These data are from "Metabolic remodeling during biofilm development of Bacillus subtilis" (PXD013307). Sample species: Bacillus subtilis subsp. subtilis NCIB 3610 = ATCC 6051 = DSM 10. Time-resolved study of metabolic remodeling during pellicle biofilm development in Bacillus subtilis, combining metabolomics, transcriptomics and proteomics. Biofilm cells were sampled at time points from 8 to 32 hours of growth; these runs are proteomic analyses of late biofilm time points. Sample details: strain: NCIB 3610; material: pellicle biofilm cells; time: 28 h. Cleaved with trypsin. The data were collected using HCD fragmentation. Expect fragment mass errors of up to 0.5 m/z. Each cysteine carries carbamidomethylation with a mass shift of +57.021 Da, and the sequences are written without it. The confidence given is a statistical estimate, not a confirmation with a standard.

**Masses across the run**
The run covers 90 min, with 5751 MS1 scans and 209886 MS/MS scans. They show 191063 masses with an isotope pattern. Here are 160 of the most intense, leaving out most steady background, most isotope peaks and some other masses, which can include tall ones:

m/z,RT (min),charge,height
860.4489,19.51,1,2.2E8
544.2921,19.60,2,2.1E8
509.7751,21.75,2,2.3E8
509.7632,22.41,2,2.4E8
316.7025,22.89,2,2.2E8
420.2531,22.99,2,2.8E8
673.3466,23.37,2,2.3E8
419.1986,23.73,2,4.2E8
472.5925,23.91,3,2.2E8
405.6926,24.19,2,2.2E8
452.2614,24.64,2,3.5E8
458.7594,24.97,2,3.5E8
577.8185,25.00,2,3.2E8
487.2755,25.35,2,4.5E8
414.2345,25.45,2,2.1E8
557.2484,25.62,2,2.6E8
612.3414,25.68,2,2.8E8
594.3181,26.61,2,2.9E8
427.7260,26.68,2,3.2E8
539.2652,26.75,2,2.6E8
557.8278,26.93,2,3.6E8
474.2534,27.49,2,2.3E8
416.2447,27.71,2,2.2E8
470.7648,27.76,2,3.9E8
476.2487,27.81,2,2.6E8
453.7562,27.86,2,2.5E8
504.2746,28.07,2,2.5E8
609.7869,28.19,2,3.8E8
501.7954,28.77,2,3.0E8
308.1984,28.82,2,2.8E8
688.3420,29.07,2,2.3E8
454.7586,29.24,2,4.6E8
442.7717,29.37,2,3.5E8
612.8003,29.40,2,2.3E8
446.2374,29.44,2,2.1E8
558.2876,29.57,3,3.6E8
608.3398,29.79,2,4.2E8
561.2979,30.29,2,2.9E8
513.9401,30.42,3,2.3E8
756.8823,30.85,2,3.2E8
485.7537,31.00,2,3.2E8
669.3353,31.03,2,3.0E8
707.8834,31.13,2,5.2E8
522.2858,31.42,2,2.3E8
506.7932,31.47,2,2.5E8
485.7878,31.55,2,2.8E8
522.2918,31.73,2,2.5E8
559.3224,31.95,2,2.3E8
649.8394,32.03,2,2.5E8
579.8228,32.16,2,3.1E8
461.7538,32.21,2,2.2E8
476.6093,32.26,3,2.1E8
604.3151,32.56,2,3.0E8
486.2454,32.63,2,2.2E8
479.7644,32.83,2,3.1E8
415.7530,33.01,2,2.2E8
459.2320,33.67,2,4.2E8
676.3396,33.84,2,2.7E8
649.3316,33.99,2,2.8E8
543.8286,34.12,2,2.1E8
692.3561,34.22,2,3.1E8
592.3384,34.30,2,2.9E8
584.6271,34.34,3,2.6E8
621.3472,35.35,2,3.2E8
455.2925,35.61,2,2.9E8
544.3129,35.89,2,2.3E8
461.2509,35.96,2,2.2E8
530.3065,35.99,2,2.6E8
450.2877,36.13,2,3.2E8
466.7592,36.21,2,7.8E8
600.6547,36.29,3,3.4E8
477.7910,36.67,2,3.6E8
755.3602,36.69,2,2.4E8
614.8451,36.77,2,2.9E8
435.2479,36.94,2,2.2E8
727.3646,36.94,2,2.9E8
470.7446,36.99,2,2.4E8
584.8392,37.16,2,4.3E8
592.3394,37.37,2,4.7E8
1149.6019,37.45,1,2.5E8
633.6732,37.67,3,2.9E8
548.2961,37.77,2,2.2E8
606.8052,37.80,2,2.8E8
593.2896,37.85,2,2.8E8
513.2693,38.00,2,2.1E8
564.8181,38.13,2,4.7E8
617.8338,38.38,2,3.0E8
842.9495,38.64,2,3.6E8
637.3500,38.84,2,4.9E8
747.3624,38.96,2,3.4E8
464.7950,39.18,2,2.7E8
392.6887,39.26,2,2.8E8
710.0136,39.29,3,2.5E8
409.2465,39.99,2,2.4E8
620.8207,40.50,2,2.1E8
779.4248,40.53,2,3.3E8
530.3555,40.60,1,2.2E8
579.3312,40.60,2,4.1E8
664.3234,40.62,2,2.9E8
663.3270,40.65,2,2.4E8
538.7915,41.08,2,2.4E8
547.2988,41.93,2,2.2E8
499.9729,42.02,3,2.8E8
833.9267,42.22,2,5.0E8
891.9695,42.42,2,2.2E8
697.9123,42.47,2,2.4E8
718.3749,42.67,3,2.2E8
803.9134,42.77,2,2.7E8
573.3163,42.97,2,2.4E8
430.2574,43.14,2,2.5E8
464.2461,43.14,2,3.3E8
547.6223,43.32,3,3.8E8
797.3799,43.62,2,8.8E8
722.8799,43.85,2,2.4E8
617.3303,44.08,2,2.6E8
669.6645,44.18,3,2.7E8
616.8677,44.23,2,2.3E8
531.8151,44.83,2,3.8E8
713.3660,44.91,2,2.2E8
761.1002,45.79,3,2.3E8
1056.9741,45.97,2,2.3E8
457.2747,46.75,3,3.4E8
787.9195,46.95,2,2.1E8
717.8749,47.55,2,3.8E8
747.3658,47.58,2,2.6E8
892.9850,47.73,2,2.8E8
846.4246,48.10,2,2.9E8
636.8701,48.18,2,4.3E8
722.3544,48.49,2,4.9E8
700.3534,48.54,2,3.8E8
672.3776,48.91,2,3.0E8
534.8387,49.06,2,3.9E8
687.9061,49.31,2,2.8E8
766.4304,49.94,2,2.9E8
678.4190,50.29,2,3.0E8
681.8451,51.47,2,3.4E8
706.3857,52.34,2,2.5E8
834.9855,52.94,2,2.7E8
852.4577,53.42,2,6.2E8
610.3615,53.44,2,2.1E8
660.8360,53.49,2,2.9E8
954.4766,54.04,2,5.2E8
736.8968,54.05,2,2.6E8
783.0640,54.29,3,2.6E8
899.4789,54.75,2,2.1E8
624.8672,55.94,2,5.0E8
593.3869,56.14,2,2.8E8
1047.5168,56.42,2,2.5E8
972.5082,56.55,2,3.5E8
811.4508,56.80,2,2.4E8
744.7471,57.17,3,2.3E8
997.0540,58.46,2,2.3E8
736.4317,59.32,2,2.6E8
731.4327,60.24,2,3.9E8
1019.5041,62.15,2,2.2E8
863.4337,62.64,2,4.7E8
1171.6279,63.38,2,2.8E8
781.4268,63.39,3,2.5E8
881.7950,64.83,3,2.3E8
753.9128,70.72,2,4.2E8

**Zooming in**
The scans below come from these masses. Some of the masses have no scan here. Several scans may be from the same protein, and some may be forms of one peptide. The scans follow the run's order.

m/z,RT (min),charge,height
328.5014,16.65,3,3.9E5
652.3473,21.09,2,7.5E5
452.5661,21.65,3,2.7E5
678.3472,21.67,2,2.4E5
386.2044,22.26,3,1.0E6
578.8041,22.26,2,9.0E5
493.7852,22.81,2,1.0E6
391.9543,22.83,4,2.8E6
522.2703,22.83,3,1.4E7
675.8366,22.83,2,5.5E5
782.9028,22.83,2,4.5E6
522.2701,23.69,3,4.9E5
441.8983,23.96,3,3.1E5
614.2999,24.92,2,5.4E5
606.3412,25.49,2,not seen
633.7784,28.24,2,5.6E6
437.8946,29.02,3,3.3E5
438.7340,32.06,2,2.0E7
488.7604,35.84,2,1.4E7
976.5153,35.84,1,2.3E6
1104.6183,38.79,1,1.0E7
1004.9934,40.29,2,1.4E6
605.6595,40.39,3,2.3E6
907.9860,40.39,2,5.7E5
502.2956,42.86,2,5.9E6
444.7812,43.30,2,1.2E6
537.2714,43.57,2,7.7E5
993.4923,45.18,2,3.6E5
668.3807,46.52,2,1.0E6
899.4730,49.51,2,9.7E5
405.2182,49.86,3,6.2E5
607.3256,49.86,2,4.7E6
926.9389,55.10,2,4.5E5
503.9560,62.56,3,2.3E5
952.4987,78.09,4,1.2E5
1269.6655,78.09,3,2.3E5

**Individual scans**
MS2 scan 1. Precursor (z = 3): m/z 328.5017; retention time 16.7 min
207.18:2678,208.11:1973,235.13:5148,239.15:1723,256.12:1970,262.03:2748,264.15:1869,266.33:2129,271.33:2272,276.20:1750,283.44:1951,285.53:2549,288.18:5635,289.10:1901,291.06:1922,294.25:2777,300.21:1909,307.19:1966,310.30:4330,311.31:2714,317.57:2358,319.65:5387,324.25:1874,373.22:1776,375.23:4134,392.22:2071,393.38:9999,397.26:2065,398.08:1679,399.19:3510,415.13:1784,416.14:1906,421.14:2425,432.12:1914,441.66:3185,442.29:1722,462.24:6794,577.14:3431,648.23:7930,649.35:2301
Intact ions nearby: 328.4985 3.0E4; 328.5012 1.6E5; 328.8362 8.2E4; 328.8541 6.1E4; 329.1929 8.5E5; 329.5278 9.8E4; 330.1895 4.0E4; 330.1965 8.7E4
Proposed sequence: TPHADSSIR - near certain
Ions assigned:
  288.18 y2
  375.23 y3
  393.38 y7²⁺
  441.66 y8²⁺
  462.24 y4
  577.14 y5
  648.23 y6
  649.35 y6+i

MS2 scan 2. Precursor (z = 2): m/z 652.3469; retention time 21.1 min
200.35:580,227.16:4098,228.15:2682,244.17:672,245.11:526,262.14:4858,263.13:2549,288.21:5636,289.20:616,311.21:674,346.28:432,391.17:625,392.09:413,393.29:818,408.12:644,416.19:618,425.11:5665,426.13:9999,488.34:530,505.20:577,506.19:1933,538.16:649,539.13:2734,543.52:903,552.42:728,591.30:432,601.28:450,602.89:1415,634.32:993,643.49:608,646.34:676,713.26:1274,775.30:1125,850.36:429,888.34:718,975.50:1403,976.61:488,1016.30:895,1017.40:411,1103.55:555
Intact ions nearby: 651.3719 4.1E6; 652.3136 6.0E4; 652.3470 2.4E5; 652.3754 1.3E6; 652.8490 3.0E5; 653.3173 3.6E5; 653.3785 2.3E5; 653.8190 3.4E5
Proposed sequence: VTQSLEKDDIR - near certain
Ions assigned:
  288.21 y2
  311.21 b3-H2O
  416.19 b4
  488.34 y8²⁺
  543.52 y9-H2O²⁺
  552.42 y9²⁺
  602.89 y10²⁺
  643.49 p-H2O²⁺
  646.34 y5
  775.30 y6
  888.34 y7
  975.50 y8
  976.61 y8+i
  1016.30 b9
  1017.40 b9+i
  1103.55 y9

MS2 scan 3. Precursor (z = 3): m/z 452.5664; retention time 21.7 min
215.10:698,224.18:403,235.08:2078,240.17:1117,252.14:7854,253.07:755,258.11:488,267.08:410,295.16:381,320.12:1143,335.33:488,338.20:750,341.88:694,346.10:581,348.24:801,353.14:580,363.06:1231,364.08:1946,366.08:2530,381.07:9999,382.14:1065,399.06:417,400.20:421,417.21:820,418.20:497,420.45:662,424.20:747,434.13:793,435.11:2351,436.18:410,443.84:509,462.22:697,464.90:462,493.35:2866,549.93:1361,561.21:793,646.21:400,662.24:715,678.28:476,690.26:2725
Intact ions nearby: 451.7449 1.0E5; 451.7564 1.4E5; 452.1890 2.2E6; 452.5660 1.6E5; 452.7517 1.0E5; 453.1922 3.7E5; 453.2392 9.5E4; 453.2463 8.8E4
Proposed sequence: GSLIGMDGAHNRK - very likely
Ions assigned:
  240.17 b3-H2O
  258.11 b3
  341.88 y6²⁺
  366.08 b8²⁺
  417.21 y3
  464.90 y8²⁺
  493.35 y9²⁺
  549.93 y10²⁺

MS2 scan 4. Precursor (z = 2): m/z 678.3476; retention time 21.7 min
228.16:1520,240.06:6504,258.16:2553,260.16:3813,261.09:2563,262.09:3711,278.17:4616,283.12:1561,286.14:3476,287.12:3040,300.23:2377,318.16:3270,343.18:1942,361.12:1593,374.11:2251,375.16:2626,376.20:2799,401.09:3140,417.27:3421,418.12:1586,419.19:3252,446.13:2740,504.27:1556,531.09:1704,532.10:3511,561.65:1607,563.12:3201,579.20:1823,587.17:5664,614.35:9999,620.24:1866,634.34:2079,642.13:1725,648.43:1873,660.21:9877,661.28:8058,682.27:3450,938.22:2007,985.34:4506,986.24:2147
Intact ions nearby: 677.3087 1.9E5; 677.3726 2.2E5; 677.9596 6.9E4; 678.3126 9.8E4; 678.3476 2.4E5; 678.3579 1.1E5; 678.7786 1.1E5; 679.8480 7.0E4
Proposed sequence: GSLIGMDGAHNRK - very likely
Ions assigned:
  240.06 b3-H2O
  258.16 b3
  343.18 a4
  417.27 y3
  682.27 y6
  985.34 y9
  986.24 y9+i

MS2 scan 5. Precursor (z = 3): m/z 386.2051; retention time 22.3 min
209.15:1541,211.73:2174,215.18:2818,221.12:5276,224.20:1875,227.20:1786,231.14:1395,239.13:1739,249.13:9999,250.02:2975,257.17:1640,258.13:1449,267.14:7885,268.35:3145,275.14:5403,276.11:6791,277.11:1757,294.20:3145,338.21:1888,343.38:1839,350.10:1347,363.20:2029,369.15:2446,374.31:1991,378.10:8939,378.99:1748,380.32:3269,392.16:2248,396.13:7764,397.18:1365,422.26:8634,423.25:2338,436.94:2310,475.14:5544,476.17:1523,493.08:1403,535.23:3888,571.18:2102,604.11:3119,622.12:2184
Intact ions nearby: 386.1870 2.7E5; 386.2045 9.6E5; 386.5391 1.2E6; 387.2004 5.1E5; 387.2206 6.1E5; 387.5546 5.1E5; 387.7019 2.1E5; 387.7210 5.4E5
Proposed sequence: EHEPELFKK - near certain
Ions assigned:
  211.73 y3²⁺
  257.17 y2-H2O
  267.14 b2
  275.14 y2
  378.10 b3-H2O
  378.99 b3-H2O+i
  380.32 p-H2O³⁺
  396.13 b3
  397.18 b3+i
  422.26 y3
  423.25 y3+i
  493.08 b4
  535.23 y4
  622.12 b5

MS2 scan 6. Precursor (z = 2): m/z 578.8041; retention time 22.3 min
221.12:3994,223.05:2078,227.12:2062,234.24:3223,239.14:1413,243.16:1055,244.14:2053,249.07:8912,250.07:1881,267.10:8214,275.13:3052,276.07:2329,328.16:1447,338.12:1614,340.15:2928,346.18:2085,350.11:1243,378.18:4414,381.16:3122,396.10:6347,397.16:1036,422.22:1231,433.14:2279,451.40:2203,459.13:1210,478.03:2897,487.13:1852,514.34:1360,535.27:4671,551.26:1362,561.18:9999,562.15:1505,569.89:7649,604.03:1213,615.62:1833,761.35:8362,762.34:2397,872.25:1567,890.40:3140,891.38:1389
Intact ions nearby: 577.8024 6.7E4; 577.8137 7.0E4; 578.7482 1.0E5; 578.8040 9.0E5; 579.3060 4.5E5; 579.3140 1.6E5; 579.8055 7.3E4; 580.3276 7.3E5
The same neutral mass as scan 5, at another charge and at about the same time. The peaks in common include scan 5's b2, b3, y2, y3 and y4.
Proposed sequence: EHEPELFKK - near certain
Ions assigned:
  239.14 a2
  249.07 b2-H2O
  267.10 b2
  275.13 y2
  381.16 y6²⁺
  396.10 b3
  397.16 b3+i
  422.22 y3
  514.34 y8²⁺
  535.27 y4
  569.89 p-H2O²⁺
  761.35 y6
  762.34 y6+i
  890.40 y7
  891.38 y7+i

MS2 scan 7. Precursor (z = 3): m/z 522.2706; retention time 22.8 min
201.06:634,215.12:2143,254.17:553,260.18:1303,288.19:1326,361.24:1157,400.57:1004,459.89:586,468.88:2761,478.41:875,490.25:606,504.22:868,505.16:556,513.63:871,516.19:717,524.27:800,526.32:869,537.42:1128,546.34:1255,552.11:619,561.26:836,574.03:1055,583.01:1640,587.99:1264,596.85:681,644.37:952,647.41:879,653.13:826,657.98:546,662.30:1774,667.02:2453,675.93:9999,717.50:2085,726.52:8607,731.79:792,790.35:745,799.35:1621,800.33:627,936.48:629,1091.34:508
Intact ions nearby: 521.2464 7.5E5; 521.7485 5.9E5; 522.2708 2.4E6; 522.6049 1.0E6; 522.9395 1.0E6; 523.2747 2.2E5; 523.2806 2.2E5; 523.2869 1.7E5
Proposed sequence: LTGELDHHTAETLK - near certain
Ions assigned:
  201.06 b4²⁺
  215.12 b2
  254.17 b3-H2O
  260.18 y2
  361.24 y3
  400.57 y7²⁺
  459.89 y8-H2O²⁺
  468.88 y8²⁺
  490.25 y4
  516.19 p-H2O³⁺
  526.32 y9²⁺
  561.26 y5
  583.01 y10²⁺
  644.37 y6-H2O or b12-H2O²⁺
  647.41 y11²⁺
  653.13 b12²⁺
  662.30 y6
  667.02 y12-H2O²⁺
  675.93 y12²⁺
  717.50 y13-H2O²⁺
  726.52 y13²⁺
  799.35 y7
  800.33 y7+i
  936.48 y8

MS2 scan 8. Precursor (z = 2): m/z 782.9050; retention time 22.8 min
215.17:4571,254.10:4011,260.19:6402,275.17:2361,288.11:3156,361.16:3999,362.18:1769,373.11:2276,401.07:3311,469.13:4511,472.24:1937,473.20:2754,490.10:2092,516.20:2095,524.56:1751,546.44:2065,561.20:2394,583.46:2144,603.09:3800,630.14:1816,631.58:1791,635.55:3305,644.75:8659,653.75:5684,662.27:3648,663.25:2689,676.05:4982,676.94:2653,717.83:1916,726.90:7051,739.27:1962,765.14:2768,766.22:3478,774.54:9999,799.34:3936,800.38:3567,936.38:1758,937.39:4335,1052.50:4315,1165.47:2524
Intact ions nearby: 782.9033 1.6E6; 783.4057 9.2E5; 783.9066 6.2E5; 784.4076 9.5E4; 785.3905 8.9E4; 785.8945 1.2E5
The same neutral mass as scan 7, at another charge and at about the same time. The peaks in common include scan 7's y3, y4, y5, y6, y7, y8, y8²⁺ and y12²⁺.
Proposed sequence: LTGELDHHTAETLK - near certain
Ions assigned:
  215.17 b2
  254.10 b3-H2O
  260.19 y2
  361.16 y3
  373.11 a4
  401.07 b4
  469.13 y8²⁺
  472.24 y4-H2O
  473.20 y4-NH3
  490.10 y4
  561.20 y5
  662.27 y6
  676.05 y12²⁺
  766.22 b7
  799.34 y7
  936.38 y8

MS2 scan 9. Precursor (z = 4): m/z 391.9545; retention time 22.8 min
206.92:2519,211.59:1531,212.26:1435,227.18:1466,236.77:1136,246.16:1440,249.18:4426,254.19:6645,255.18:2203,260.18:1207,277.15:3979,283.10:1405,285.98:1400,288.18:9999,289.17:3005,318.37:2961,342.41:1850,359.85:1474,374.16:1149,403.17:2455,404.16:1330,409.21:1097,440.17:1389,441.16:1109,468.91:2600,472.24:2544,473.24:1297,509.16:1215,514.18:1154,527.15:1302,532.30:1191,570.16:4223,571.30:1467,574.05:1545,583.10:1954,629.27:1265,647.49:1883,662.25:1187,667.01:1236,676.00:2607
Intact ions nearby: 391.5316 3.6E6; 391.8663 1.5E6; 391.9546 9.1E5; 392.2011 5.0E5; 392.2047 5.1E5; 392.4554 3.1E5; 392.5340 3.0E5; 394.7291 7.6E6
The same neutral mass as scan 7, in a different charge state and at about the same time. The peaks in common include scan 7's y2, y6, y8²⁺, y10²⁺, y11²⁺ and y12²⁺.
Proposed sequence: LTGELDHHTAETLK - near certain
Ions assigned:
  254.19 b3-H2O
  260.18 y2
  468.91 y8²⁺
  472.24 y4-H2O
  514.18 b5
  583.10 y10²⁺
  629.27 b6
  647.49 y11²⁺
  662.25 y6
  676.00 y12²⁺

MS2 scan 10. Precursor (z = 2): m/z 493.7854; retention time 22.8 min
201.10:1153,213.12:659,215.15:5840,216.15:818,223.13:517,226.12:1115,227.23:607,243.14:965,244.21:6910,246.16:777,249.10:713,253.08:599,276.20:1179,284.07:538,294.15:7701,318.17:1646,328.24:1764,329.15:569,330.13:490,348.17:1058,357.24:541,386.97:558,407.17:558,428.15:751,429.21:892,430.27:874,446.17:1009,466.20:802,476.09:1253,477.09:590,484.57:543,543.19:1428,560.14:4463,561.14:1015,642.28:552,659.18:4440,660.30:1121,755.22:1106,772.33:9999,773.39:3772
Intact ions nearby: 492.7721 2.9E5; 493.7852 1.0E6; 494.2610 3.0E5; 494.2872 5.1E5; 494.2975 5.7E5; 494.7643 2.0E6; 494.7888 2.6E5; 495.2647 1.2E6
Proposed sequence: TILVNQNGK - near certain
Ions assigned:
  215.15 b2
  318.17 y3
  328.24 b3
  428.15 y4-H2O
  429.21 y4-NH3
  446.17 y4
  543.19 y5-NH3
  560.14 y5
  561.14 y5+i
  642.28 y6-NH3
  659.18 y6
  660.30 y6+i
  772.33 y7
  773.39 y7+i

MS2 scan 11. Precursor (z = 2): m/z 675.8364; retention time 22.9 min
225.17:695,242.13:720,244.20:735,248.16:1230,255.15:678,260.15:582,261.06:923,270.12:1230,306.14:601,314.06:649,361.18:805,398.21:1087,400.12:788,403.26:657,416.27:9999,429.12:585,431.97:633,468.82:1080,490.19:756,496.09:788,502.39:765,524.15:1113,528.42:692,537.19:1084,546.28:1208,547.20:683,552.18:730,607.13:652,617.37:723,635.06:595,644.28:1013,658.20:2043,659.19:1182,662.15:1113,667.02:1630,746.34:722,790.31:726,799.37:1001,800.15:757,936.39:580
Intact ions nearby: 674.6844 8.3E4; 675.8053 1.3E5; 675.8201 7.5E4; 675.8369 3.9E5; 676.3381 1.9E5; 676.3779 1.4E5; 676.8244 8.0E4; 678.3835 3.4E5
Relative to scan 7, this peptide measures about 214.13 Da lighter. The two peak together, so the shorter may have broken off the longer in the ion source. Recurring here: that scan's y2, y3, y4, y7, y7²⁺, y8 and y8²⁺. Moved by the same mass, divided by the ion's charge: that scan's b12²⁺ to 546.28 (b10²⁺ here).
Proposed sequence: GELDHHTAETLK - near certain
Ions assigned:
  242.13 y2-H2O
  260.15 y2
  361.18 y3
  400.12 y7²⁺
  468.82 y8²⁺
  490.19 y4
  524.15 a5
  546.28 b10²⁺
  552.18 b5
  644.28 y6-H2O
  667.02 p-H2O²⁺
  790.31 b7
  799.37 y7
  936.39 y8

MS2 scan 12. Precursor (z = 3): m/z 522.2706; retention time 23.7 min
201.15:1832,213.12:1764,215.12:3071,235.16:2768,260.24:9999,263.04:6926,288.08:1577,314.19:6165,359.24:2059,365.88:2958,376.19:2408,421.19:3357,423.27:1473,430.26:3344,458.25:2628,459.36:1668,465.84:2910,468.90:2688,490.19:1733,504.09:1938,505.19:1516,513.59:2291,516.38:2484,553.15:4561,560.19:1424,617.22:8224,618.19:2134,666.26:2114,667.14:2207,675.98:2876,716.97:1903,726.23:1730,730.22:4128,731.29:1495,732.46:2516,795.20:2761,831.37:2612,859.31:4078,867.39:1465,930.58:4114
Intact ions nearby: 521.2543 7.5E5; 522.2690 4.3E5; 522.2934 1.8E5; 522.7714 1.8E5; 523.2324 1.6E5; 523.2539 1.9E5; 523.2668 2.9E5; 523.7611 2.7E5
Same precursor as scan 7. Shared peaks include that scan's b2, y2, y4, y8²⁺, y12²⁺ and y13²⁺.
Proposed sequence: LTGELDHHTAETLK - very likely
Ions assigned:
  215.12 b2
  260.24 y2
  468.90 y8²⁺
  490.19 y4
  516.38 p-H2O³⁺
  675.98 y12²⁺
  726.23 y13²⁺

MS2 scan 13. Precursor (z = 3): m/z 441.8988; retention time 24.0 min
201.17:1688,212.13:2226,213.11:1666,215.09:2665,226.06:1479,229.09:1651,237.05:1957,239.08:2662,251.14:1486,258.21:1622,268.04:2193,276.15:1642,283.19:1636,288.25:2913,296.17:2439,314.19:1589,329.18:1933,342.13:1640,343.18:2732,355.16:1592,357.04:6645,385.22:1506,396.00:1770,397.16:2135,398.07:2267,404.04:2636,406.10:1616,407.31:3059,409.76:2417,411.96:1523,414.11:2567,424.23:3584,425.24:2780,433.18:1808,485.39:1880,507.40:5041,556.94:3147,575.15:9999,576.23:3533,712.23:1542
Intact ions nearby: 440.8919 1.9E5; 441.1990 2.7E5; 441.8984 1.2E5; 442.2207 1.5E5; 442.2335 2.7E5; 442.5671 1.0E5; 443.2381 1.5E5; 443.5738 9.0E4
Proposed sequence: GGPVTVTHPAMTR - near certain
Ions assigned:
  212.13 b3
  258.21 y2-H2O
  276.15 y2
  357.04 y6²⁺
  407.31 y3 or y7²⁺
  424.23 b9²⁺
  507.40 y9²⁺
  556.94 y10²⁺
  575.15 y5 or b12²⁺
  712.23 y6

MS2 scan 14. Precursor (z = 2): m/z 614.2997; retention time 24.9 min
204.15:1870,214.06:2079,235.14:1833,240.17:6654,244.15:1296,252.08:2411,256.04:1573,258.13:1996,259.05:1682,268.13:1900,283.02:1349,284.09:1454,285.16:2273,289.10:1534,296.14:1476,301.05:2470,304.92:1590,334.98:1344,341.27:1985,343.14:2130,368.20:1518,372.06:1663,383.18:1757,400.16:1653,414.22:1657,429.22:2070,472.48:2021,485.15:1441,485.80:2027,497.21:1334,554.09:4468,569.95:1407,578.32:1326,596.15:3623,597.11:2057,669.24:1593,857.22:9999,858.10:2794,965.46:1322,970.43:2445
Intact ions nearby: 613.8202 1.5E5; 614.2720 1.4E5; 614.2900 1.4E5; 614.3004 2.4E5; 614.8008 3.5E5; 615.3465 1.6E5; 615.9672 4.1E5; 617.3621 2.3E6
Compared with scan 3, the neutral mass is about 128.09 Da lighter. The peaks in common include that scan's b3. Shifted by that mass, divided by the ion's charge: scan 3's y3 to 289.10 (y2 here), y9²⁺ to 429.22 (y8²⁺ here), y10²⁺ to 485.80 (y9²⁺ here).
Proposed sequence: GSLIGMDGAHNR - near certain
Ions assigned:
  240.17 b3-H2O
  258.13 b3
  289.10 y2
  343.14 a4
  400.16 a5
  429.22 y8²⁺
  485.80 y9²⁺
  497.21 y4
  554.09 y5
  669.24 y6
  857.22 y8
  858.10 y8+i
  970.43 y9

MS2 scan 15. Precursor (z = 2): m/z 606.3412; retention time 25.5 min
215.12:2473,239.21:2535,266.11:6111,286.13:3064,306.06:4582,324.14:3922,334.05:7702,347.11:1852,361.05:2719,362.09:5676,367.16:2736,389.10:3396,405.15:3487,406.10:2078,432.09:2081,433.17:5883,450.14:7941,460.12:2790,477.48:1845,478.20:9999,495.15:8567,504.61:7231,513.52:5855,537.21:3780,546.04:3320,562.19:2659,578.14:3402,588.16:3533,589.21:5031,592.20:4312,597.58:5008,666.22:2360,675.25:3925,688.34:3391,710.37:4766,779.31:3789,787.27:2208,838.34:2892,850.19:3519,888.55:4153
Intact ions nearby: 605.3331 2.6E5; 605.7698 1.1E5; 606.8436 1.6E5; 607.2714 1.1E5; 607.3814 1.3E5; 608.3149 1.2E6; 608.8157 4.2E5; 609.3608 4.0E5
Proposed sequence: SVHTVVSIGGGAK - near certain
Ions assigned:
  324.14 b3
  389.10 y5
  513.52 y11²⁺
  589.21 y7
  597.58 p-H2O²⁺
  688.34 y8
  710.37 b7
  888.55 y10

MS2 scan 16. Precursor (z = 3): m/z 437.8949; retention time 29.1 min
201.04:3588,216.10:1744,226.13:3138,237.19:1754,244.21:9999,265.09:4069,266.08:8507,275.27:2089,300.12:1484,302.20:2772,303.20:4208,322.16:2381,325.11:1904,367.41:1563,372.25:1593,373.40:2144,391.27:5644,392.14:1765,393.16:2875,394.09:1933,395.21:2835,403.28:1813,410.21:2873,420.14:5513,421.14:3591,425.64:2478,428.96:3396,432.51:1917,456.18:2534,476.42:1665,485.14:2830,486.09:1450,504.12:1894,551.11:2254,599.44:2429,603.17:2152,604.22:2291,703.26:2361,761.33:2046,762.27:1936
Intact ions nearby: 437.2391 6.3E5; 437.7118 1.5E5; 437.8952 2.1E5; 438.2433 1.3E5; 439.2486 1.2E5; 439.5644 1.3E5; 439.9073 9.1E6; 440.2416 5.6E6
Proposed sequence: NEVHAEQIFPK - near certain
Ions assigned:
  216.10 a2
  226.13 y2-H2O or b2-H2O
  244.21 y2
  325.11 b3-H2O
  391.27 y3
  392.14 y3+i
  551.11 b5
  599.44 y10²⁺
  761.33 y6

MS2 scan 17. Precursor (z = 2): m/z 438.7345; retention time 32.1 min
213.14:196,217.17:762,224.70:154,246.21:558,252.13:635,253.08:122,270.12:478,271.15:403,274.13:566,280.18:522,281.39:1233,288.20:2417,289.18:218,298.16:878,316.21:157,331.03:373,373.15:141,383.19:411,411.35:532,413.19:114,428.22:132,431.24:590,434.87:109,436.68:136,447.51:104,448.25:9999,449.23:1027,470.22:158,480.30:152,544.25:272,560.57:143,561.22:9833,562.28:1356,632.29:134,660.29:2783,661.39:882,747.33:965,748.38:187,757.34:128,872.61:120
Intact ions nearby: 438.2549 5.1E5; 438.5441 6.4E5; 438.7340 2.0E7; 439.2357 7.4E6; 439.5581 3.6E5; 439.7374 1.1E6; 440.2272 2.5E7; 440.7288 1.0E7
Proposed sequence: ESVLCIR - near certain
Ions assigned:
  217.17 b2
  270.12 y2-H2O
  281.39 y4²⁺
  288.20 y2 or a3
  298.16 b3-H2O
  411.35 b4-H2O
  431.24 y3-NH3
  448.25 y3
  449.23 y3+i
  544.25 y4-NH3
  561.22 y4
  562.28 y4+i
  660.29 y5
  661.39 y5+i
  747.33 y6
  748.38 y6+i

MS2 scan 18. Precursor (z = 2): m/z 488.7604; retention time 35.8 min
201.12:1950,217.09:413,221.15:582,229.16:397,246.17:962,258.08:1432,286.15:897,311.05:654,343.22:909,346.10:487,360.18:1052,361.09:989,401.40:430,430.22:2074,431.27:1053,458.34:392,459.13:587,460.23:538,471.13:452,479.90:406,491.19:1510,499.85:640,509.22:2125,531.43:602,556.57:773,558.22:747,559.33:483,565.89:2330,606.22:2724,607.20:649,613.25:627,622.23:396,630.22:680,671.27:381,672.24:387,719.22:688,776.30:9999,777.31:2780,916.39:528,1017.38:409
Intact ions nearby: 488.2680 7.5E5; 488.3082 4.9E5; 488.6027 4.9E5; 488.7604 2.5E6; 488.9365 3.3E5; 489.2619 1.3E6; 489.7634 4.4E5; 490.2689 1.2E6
Proposed sequence: SLGIDMNVK - near certain
Ions assigned:
  201.12 b2
  229.16 y2-NH3
  246.17 y2
  258.08 b3
  343.22 a4 or y3-NH3
  360.18 y3
  479.90 p-H2O²⁺
  491.19 y4
  606.22 y5
  607.20 y5+i
  719.22 y6
  776.30 y7
  777.31 y7+i

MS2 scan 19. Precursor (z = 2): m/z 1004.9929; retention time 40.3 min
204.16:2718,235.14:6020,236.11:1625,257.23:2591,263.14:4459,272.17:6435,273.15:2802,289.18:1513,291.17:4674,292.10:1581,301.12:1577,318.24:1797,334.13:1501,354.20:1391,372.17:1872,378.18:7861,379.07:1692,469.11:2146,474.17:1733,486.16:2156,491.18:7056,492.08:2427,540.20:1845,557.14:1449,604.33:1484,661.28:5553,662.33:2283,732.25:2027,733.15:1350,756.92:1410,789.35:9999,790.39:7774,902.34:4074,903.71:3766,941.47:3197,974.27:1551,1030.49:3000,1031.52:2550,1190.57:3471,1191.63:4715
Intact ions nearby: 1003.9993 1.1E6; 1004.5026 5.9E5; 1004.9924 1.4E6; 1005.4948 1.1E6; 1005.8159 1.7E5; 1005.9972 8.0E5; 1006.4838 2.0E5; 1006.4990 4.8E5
Proposed sequence: VYAGGADNACGAIGAGILSSGK - near certain
Ions assigned:
  204.16 y2
  235.14 a2
  263.14 b2
  291.17 y3
  334.13 b3
  378.18 y4
  379.07 y4+i
  474.17 y5-NH3
  491.18 y5
  492.08 y5+i
  604.33 y6
  661.28 y7
  662.33 y7+i
  732.25 y8
  789.35 y9
  902.34 y10
  1030.49 y12
  1190.57 y13

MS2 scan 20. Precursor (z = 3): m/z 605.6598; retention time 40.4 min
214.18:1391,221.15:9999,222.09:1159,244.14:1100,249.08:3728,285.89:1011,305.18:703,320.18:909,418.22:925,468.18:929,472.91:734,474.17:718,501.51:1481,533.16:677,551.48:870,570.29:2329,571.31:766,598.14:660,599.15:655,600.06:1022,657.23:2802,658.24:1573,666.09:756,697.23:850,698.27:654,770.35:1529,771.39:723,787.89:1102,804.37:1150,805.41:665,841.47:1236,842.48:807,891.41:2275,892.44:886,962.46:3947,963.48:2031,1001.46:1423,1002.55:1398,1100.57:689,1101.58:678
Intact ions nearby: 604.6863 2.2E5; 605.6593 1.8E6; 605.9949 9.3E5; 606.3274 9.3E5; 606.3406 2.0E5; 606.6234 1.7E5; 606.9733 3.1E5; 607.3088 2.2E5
Proposed sequence: QIGGEMVVCAISPAVKR - near certain
Ions assigned:
  285.89 y5²⁺
  468.18 b5-NH3
  501.51 y9²⁺
  570.29 y5
  571.31 y5+i
  598.14 b6-H2O
  657.23 y6
  658.24 y6+i
  666.09 y12²⁺
  697.23 b7-H2O
  770.35 y7
  771.39 y7+i
  787.89 y15²⁺
  841.47 y8
  842.48 y8+i
  1001.46 y9
  1100.57 y10

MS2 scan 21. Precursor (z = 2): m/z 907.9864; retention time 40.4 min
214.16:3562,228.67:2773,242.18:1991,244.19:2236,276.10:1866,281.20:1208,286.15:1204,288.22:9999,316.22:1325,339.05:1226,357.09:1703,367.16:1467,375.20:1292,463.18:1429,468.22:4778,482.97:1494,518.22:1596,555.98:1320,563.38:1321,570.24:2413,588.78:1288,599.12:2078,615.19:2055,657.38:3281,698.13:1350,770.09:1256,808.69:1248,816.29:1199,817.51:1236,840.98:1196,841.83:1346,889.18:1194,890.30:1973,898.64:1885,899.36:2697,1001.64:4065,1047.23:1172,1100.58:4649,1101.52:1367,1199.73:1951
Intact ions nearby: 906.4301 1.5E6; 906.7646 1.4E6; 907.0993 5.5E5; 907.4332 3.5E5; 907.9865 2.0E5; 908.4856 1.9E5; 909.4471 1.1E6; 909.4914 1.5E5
Same neutral mass as scan 20, in a different charge state and at about the same time. The peaks in common include that scan's y5, y6, y9 and y10.
Proposed sequence: QIGGEMVVCAISPAVKR - near certain
Ions assigned:
  214.16 a2
  242.18 b2
  281.20 b3-H2O
  286.15 y2-NH3
  339.05 b4-NH3
  468.22 b5-NH3
  570.24 y5
  599.12 b6-NH3
  657.38 y6
  1001.64 y9
  1100.58 y10
  1101.52 y10+i
  1199.73 y11

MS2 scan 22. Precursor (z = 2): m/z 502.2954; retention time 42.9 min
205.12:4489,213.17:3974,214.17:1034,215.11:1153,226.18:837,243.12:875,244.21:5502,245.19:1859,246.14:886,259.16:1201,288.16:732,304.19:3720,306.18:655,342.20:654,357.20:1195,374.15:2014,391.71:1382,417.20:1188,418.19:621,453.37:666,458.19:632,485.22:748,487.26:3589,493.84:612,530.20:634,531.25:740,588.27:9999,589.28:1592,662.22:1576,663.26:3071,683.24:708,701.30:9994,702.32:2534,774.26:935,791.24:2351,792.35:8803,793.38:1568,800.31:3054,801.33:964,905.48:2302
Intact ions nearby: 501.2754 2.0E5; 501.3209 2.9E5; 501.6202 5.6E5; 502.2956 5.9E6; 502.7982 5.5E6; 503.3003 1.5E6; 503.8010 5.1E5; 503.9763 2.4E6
Proposed sequence: VLEGFTLPK - near certain
Ions assigned:
  213.17 b2
  226.18 y2-H2O
  244.21 y2
  342.20 b3
  357.20 y3
  458.19 y4
  662.22 y6
  791.24 y7

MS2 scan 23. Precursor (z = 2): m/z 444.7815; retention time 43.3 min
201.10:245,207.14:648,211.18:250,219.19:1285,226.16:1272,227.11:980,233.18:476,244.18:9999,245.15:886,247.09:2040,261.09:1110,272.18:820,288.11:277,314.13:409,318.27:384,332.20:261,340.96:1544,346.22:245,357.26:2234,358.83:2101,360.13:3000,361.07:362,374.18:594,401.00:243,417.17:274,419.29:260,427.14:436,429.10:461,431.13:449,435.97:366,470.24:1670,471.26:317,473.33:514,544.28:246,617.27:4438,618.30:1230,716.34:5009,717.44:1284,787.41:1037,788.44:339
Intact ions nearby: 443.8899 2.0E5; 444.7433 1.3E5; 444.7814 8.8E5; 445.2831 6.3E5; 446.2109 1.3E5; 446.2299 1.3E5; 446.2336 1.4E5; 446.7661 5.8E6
Proposed sequence: TAVFLLPK - near certain
Ions assigned:
  226.16 y2-H2O
  244.18 y2 or a3
  272.18 b3
  357.26 y3
  358.83 y6²⁺
  419.29 b4
  470.24 y4
  471.26 y4+i
  617.27 y5
  618.30 y5+i
  716.34 y6
  717.44 y6+i
  787.41 y7
  788.44 y7+i

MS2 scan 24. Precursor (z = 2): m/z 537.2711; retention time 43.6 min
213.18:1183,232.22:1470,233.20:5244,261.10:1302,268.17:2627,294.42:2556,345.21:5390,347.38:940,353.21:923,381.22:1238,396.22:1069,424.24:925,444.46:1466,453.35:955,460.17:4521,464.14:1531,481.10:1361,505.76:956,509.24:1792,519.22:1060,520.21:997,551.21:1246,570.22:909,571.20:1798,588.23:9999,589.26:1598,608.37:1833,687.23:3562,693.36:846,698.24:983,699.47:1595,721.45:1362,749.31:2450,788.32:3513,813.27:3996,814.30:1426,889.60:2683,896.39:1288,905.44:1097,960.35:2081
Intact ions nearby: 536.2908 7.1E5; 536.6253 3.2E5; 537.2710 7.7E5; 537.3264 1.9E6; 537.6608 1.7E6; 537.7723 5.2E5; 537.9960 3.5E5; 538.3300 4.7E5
Proposed sequence: LFDM[Oxidation]SGLFK - near certain
Ions assigned:
  261.10 b2
  464.14 y4
  551.21 y5
  698.24 y6
  813.27 y7
  814.30 y7+i
  960.35 y8

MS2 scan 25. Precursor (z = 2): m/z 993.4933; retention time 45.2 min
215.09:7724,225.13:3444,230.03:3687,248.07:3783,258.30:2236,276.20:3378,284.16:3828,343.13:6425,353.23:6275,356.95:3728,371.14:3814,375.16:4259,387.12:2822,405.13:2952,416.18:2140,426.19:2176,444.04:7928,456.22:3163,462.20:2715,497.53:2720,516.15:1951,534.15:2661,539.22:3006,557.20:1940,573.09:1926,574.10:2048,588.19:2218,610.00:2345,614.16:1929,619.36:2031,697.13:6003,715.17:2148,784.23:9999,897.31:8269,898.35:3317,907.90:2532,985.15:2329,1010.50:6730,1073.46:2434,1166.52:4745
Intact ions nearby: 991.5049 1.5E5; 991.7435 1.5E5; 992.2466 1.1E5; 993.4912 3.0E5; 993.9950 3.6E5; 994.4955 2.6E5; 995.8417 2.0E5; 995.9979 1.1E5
Proposed sequence: TLCSIGTSGVILSYEEEK - near certain
Ions assigned:
  215.09 b2
  276.20 y2
  375.16 b3
  387.12 y3-H2O
  405.13 y3
  444.04 b4-H2O
  462.20 b4
  516.15 y4-H2O
  534.15 y4
  557.20 b5-H2O
  614.16 b6-H2O
  697.13 y5
  715.17 b7-H2O
  784.23 y6
  897.31 y7
  898.35 y7+i
  1010.50 y8
  1166.52 y10

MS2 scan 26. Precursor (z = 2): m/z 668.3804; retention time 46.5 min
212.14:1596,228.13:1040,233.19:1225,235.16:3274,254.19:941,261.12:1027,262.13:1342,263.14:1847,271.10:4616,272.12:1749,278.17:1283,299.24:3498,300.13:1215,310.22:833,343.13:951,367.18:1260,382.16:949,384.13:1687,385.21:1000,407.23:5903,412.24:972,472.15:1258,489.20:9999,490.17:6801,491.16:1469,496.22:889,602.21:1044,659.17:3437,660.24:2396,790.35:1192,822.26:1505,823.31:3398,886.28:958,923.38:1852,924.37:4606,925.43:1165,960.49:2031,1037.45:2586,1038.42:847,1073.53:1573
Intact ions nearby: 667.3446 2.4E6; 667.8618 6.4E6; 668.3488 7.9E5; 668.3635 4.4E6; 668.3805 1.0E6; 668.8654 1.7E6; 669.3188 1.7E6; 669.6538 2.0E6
Proposed sequence: YVIGIDLGTSAVK - toss-up or YVIGIDIGTSAVK - toss-up
Ions assigned for the first candidate:
  228.13 y2-H2O
  235.16 a2
  263.14 b2
  299.24 y3-H2O
  659.17 p-H2O²⁺
  790.35 y8
  960.49 y10
  1073.53 y11

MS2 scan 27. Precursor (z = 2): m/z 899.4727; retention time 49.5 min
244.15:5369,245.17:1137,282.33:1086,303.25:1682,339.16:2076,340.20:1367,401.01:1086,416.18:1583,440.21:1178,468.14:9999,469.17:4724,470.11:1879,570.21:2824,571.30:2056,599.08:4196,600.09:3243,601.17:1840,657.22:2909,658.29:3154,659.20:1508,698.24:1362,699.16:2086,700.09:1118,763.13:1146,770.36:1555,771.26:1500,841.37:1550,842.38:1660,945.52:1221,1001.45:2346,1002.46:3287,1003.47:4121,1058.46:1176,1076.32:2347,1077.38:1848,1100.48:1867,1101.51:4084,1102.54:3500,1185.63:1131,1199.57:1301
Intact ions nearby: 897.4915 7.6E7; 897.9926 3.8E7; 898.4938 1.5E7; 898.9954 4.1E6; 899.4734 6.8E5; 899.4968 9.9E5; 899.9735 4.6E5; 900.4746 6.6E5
Against scan 20, the neutral mass is about 17.03 Da lighter. Recurring here: scan 20's y5, y6, y7, y8, y9 and y10.
Proposed sequence: [Gln->pyro-Glu]-QIGGEMVVCAISPAVKR - near certain
Ions assigned:
  303.25 y2
  339.16 b4
  440.21 a5
  468.14 b5
  570.21 y5
  599.08 b6
  657.22 y6
  698.24 b7
  770.36 y7
  841.37 y8
  1001.45 y9
  1100.48 y10
  1199.57 y11

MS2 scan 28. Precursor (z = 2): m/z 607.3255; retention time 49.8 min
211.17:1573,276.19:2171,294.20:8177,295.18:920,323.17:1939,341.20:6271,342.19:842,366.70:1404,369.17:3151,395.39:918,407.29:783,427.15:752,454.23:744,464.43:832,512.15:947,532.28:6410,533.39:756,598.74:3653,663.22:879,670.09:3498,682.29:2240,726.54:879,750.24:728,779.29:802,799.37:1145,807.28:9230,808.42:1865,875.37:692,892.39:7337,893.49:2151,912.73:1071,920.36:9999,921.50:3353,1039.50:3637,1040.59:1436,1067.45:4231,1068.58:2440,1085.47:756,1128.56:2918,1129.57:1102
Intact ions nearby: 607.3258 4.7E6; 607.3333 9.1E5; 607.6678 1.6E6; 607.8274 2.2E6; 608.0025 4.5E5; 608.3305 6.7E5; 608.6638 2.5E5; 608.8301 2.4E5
Proposed sequence: RLFDMSGLFK - near certain
Ions assigned:
  276.19 y5²⁺ or y2-H2O
  294.20 y2
  407.29 y3
  532.28 b4
  598.74 p-H2O²⁺
  663.22 b5
  682.29 y6
  750.24 b6
  779.29 y7-H2O or a7
  807.28 b7
  808.42 b7+i
  920.36 b8
  921.50 b8+i
  1067.45 b9
  1068.58 b9+i

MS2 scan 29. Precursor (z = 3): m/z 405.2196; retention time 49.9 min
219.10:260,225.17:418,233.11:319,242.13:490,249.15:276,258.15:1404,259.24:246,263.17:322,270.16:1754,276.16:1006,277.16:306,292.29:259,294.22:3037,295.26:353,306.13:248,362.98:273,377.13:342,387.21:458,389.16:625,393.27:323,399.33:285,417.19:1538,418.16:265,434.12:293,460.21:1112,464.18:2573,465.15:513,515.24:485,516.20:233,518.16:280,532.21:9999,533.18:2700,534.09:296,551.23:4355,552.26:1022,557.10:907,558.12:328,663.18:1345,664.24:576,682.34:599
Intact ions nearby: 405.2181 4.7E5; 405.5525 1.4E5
The same neutral mass as scan 28, at another charge and at about the same time. The peaks in common include that scan's b4, b5, y2 and y6.
Proposed sequence: RLFDMSGLFK - near certain
Ions assigned:
  242.13 a2
  270.16 b2
  276.16 y5²⁺ or y2-H2O
  294.22 y2
  417.19 b3
  418.16 b3+i
  464.18 y4
  465.15 y4+i
  515.24 b4-NH3
  532.21 b4
  533.18 b4+i
  551.23 y5
  552.26 y5+i
  663.18 b5
  682.34 y6

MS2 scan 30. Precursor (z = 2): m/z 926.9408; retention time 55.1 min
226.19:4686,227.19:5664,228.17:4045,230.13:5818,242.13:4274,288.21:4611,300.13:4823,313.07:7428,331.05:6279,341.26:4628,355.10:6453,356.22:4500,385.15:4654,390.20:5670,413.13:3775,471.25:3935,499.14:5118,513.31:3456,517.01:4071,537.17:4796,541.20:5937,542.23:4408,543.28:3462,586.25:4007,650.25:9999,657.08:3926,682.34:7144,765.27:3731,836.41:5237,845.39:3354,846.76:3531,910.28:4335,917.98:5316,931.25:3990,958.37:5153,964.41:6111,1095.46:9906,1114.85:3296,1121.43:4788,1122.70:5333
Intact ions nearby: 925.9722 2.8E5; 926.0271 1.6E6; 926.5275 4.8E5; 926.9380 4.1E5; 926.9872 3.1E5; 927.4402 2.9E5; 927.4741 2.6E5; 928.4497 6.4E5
Proposed sequence: NDTWLQMQADIFNTR - near certain
Ions assigned:
  230.13 b2
  313.07 b3-H2O
  331.05 b3
  390.20 y3
  499.14 b4-H2O
  517.01 b4
  537.17 y4
  650.25 y5
  765.27 y6
  836.41 y7
  917.98 p-H2O²⁺
  964.41 y8
  1095.46 y9

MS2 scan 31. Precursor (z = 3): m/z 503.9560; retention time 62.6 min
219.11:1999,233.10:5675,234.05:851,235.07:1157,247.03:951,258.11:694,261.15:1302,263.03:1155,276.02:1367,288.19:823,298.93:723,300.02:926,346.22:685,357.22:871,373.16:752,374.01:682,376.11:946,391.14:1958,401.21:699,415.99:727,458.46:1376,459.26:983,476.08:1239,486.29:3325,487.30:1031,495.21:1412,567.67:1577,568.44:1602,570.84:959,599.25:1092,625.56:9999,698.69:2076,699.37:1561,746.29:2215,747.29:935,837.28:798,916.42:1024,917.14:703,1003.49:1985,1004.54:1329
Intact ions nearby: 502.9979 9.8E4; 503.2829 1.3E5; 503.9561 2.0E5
Proposed sequence: LFDMSGLFK[Butyryl]IIR - likely
Ions assigned:
  233.10 a2
  261.15 b2
  288.19 y2
  376.11 b3
  401.21 y3
  458.46 y7²⁺
  567.67 y9²⁺
  599.25 y4
  625.56 y10²⁺
  698.69 y11²⁺
  746.29 y5
  747.29 y5+i
  916.42 y7
  1003.49 y8
  1004.54 y8+i

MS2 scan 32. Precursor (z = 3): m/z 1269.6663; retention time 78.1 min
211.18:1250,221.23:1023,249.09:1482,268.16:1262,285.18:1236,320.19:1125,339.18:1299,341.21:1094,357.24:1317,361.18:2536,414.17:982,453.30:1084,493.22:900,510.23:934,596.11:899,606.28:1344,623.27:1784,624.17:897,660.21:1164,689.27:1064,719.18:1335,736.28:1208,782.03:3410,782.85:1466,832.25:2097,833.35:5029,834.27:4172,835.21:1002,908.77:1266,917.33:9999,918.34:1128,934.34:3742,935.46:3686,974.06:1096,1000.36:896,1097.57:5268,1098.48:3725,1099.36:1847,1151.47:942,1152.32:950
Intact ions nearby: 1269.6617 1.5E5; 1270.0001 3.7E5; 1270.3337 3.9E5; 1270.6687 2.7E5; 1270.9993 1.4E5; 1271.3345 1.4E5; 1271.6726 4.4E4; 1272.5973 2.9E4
Proposed sequence: TFAPNESFEQLLQGVEAIPIGANGLLYTPYLVGER - very likely
Ions assigned:
  249.09 b2
  320.19 b3
  361.18 y3
  660.21 b6
  689.27 b12²⁺
  736.28 y6
  782.03 b14²⁺
  833.35 y7
  917.33 y17²⁺
  934.34 y8
  1097.57 y9
  1098.48 y9+i
  1151.47 b10

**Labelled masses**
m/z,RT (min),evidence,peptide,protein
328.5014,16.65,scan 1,TPHADSSIR,xylB
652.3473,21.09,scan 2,VTQSLEKDDIR,spoIIAA
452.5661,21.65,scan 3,GSLIGMDGAHNRK,xylB
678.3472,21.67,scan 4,GSLIGMDGAHNRK,xylB
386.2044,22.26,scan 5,EHEPELFKK,xylB
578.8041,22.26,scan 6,EHEPELFKK,xylB
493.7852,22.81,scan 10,TILVNQNGK,xylB
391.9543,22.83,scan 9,LTGELDHHTAETLK,spoIIAA
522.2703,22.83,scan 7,LTGELDHHTAETLK,spoIIAA
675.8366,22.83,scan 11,GELDHHTAETLK,spoIIAA
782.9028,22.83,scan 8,LTGELDHHTAETLK,spoIIAA
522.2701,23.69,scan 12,LTGELDHHTAETLK,spoIIAA
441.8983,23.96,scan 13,GGPVTVTHPAMTR,epsC
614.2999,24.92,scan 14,GSLIGMDGAHNR,xylB
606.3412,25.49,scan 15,SVHTVVSIGGGAK,xylB
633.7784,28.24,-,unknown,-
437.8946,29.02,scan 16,NEVHAEQIFPK,epsC
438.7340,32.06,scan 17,ESVLCIR,spoIIAA
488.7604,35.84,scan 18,SLGIDMNVK,spoIIAA
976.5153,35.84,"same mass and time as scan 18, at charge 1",SLGIDMNVK,spoIIAA
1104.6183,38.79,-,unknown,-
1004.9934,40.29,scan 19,VYAGGADNACGAIGAGILSSGK,xylB
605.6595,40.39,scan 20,QIGGEMVVCAISPAVKR,spoIIAA
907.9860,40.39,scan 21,QIGGEMVVCAISPAVKR,spoIIAA
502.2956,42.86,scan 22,VLEGFTLPK,xylB
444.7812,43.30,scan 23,TAVFLLPK,xylB
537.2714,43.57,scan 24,LFDM[Oxidation]SGLFK,spoIIAA
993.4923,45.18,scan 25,TLCSIGTSGVILSYEEEK,xylB
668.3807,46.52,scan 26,YVIGIDLGTSAVK (I or L uncertain),xylB
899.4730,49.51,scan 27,[Gln->pyro-Glu]-QIGGEMVVCAISPAVKR,spoIIAA
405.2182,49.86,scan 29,RLFDMSGLFK,spoIIAA
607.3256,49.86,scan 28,RLFDMSGLFK,spoIIAA
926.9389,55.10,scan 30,NDTWLQMQADIFNTR,xylB
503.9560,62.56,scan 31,LFDMSGLFK[Butyryl]IIR (uncertain),"spoIIAA, if the peptide is right"
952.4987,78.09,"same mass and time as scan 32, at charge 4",TFAPNESFEQLLQGVEAIPIGANGLLYTPYLVGER,xylB
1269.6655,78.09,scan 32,TFAPNESFEQLLQGVEAIPIGANGLLYTPYLVGER,xylB

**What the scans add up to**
- Scans 1, 3, 4, 5, 6, 10, 14, 15, 19, 22, 23, 25, 26, 30 and 32: 13 peptides of Xylulose kinase (xylB, P39211). These scans cover residues 3-24, 128-136, 142-158, 233-272, 310-366 and 393-420 of its 499 residues.
- Scans 2, 7, 8, 9, 11, 12, 17, 18, 20, 21, 24, 27, 28 and 29: 8 peptides of Anti-sigma F factor antagonist (spoIIAA, P10727). These scans cover residues 2-31, 34-44 and 73-98 of its 117 residues. Scan 31 may belong here too.
- Scans 13 and 16: 2 peptides of Probable polysaccharide biosynthesis protein EpsC (epsC, P71052). These scans cover residues 453-465 and 539-549 of its 598 residues.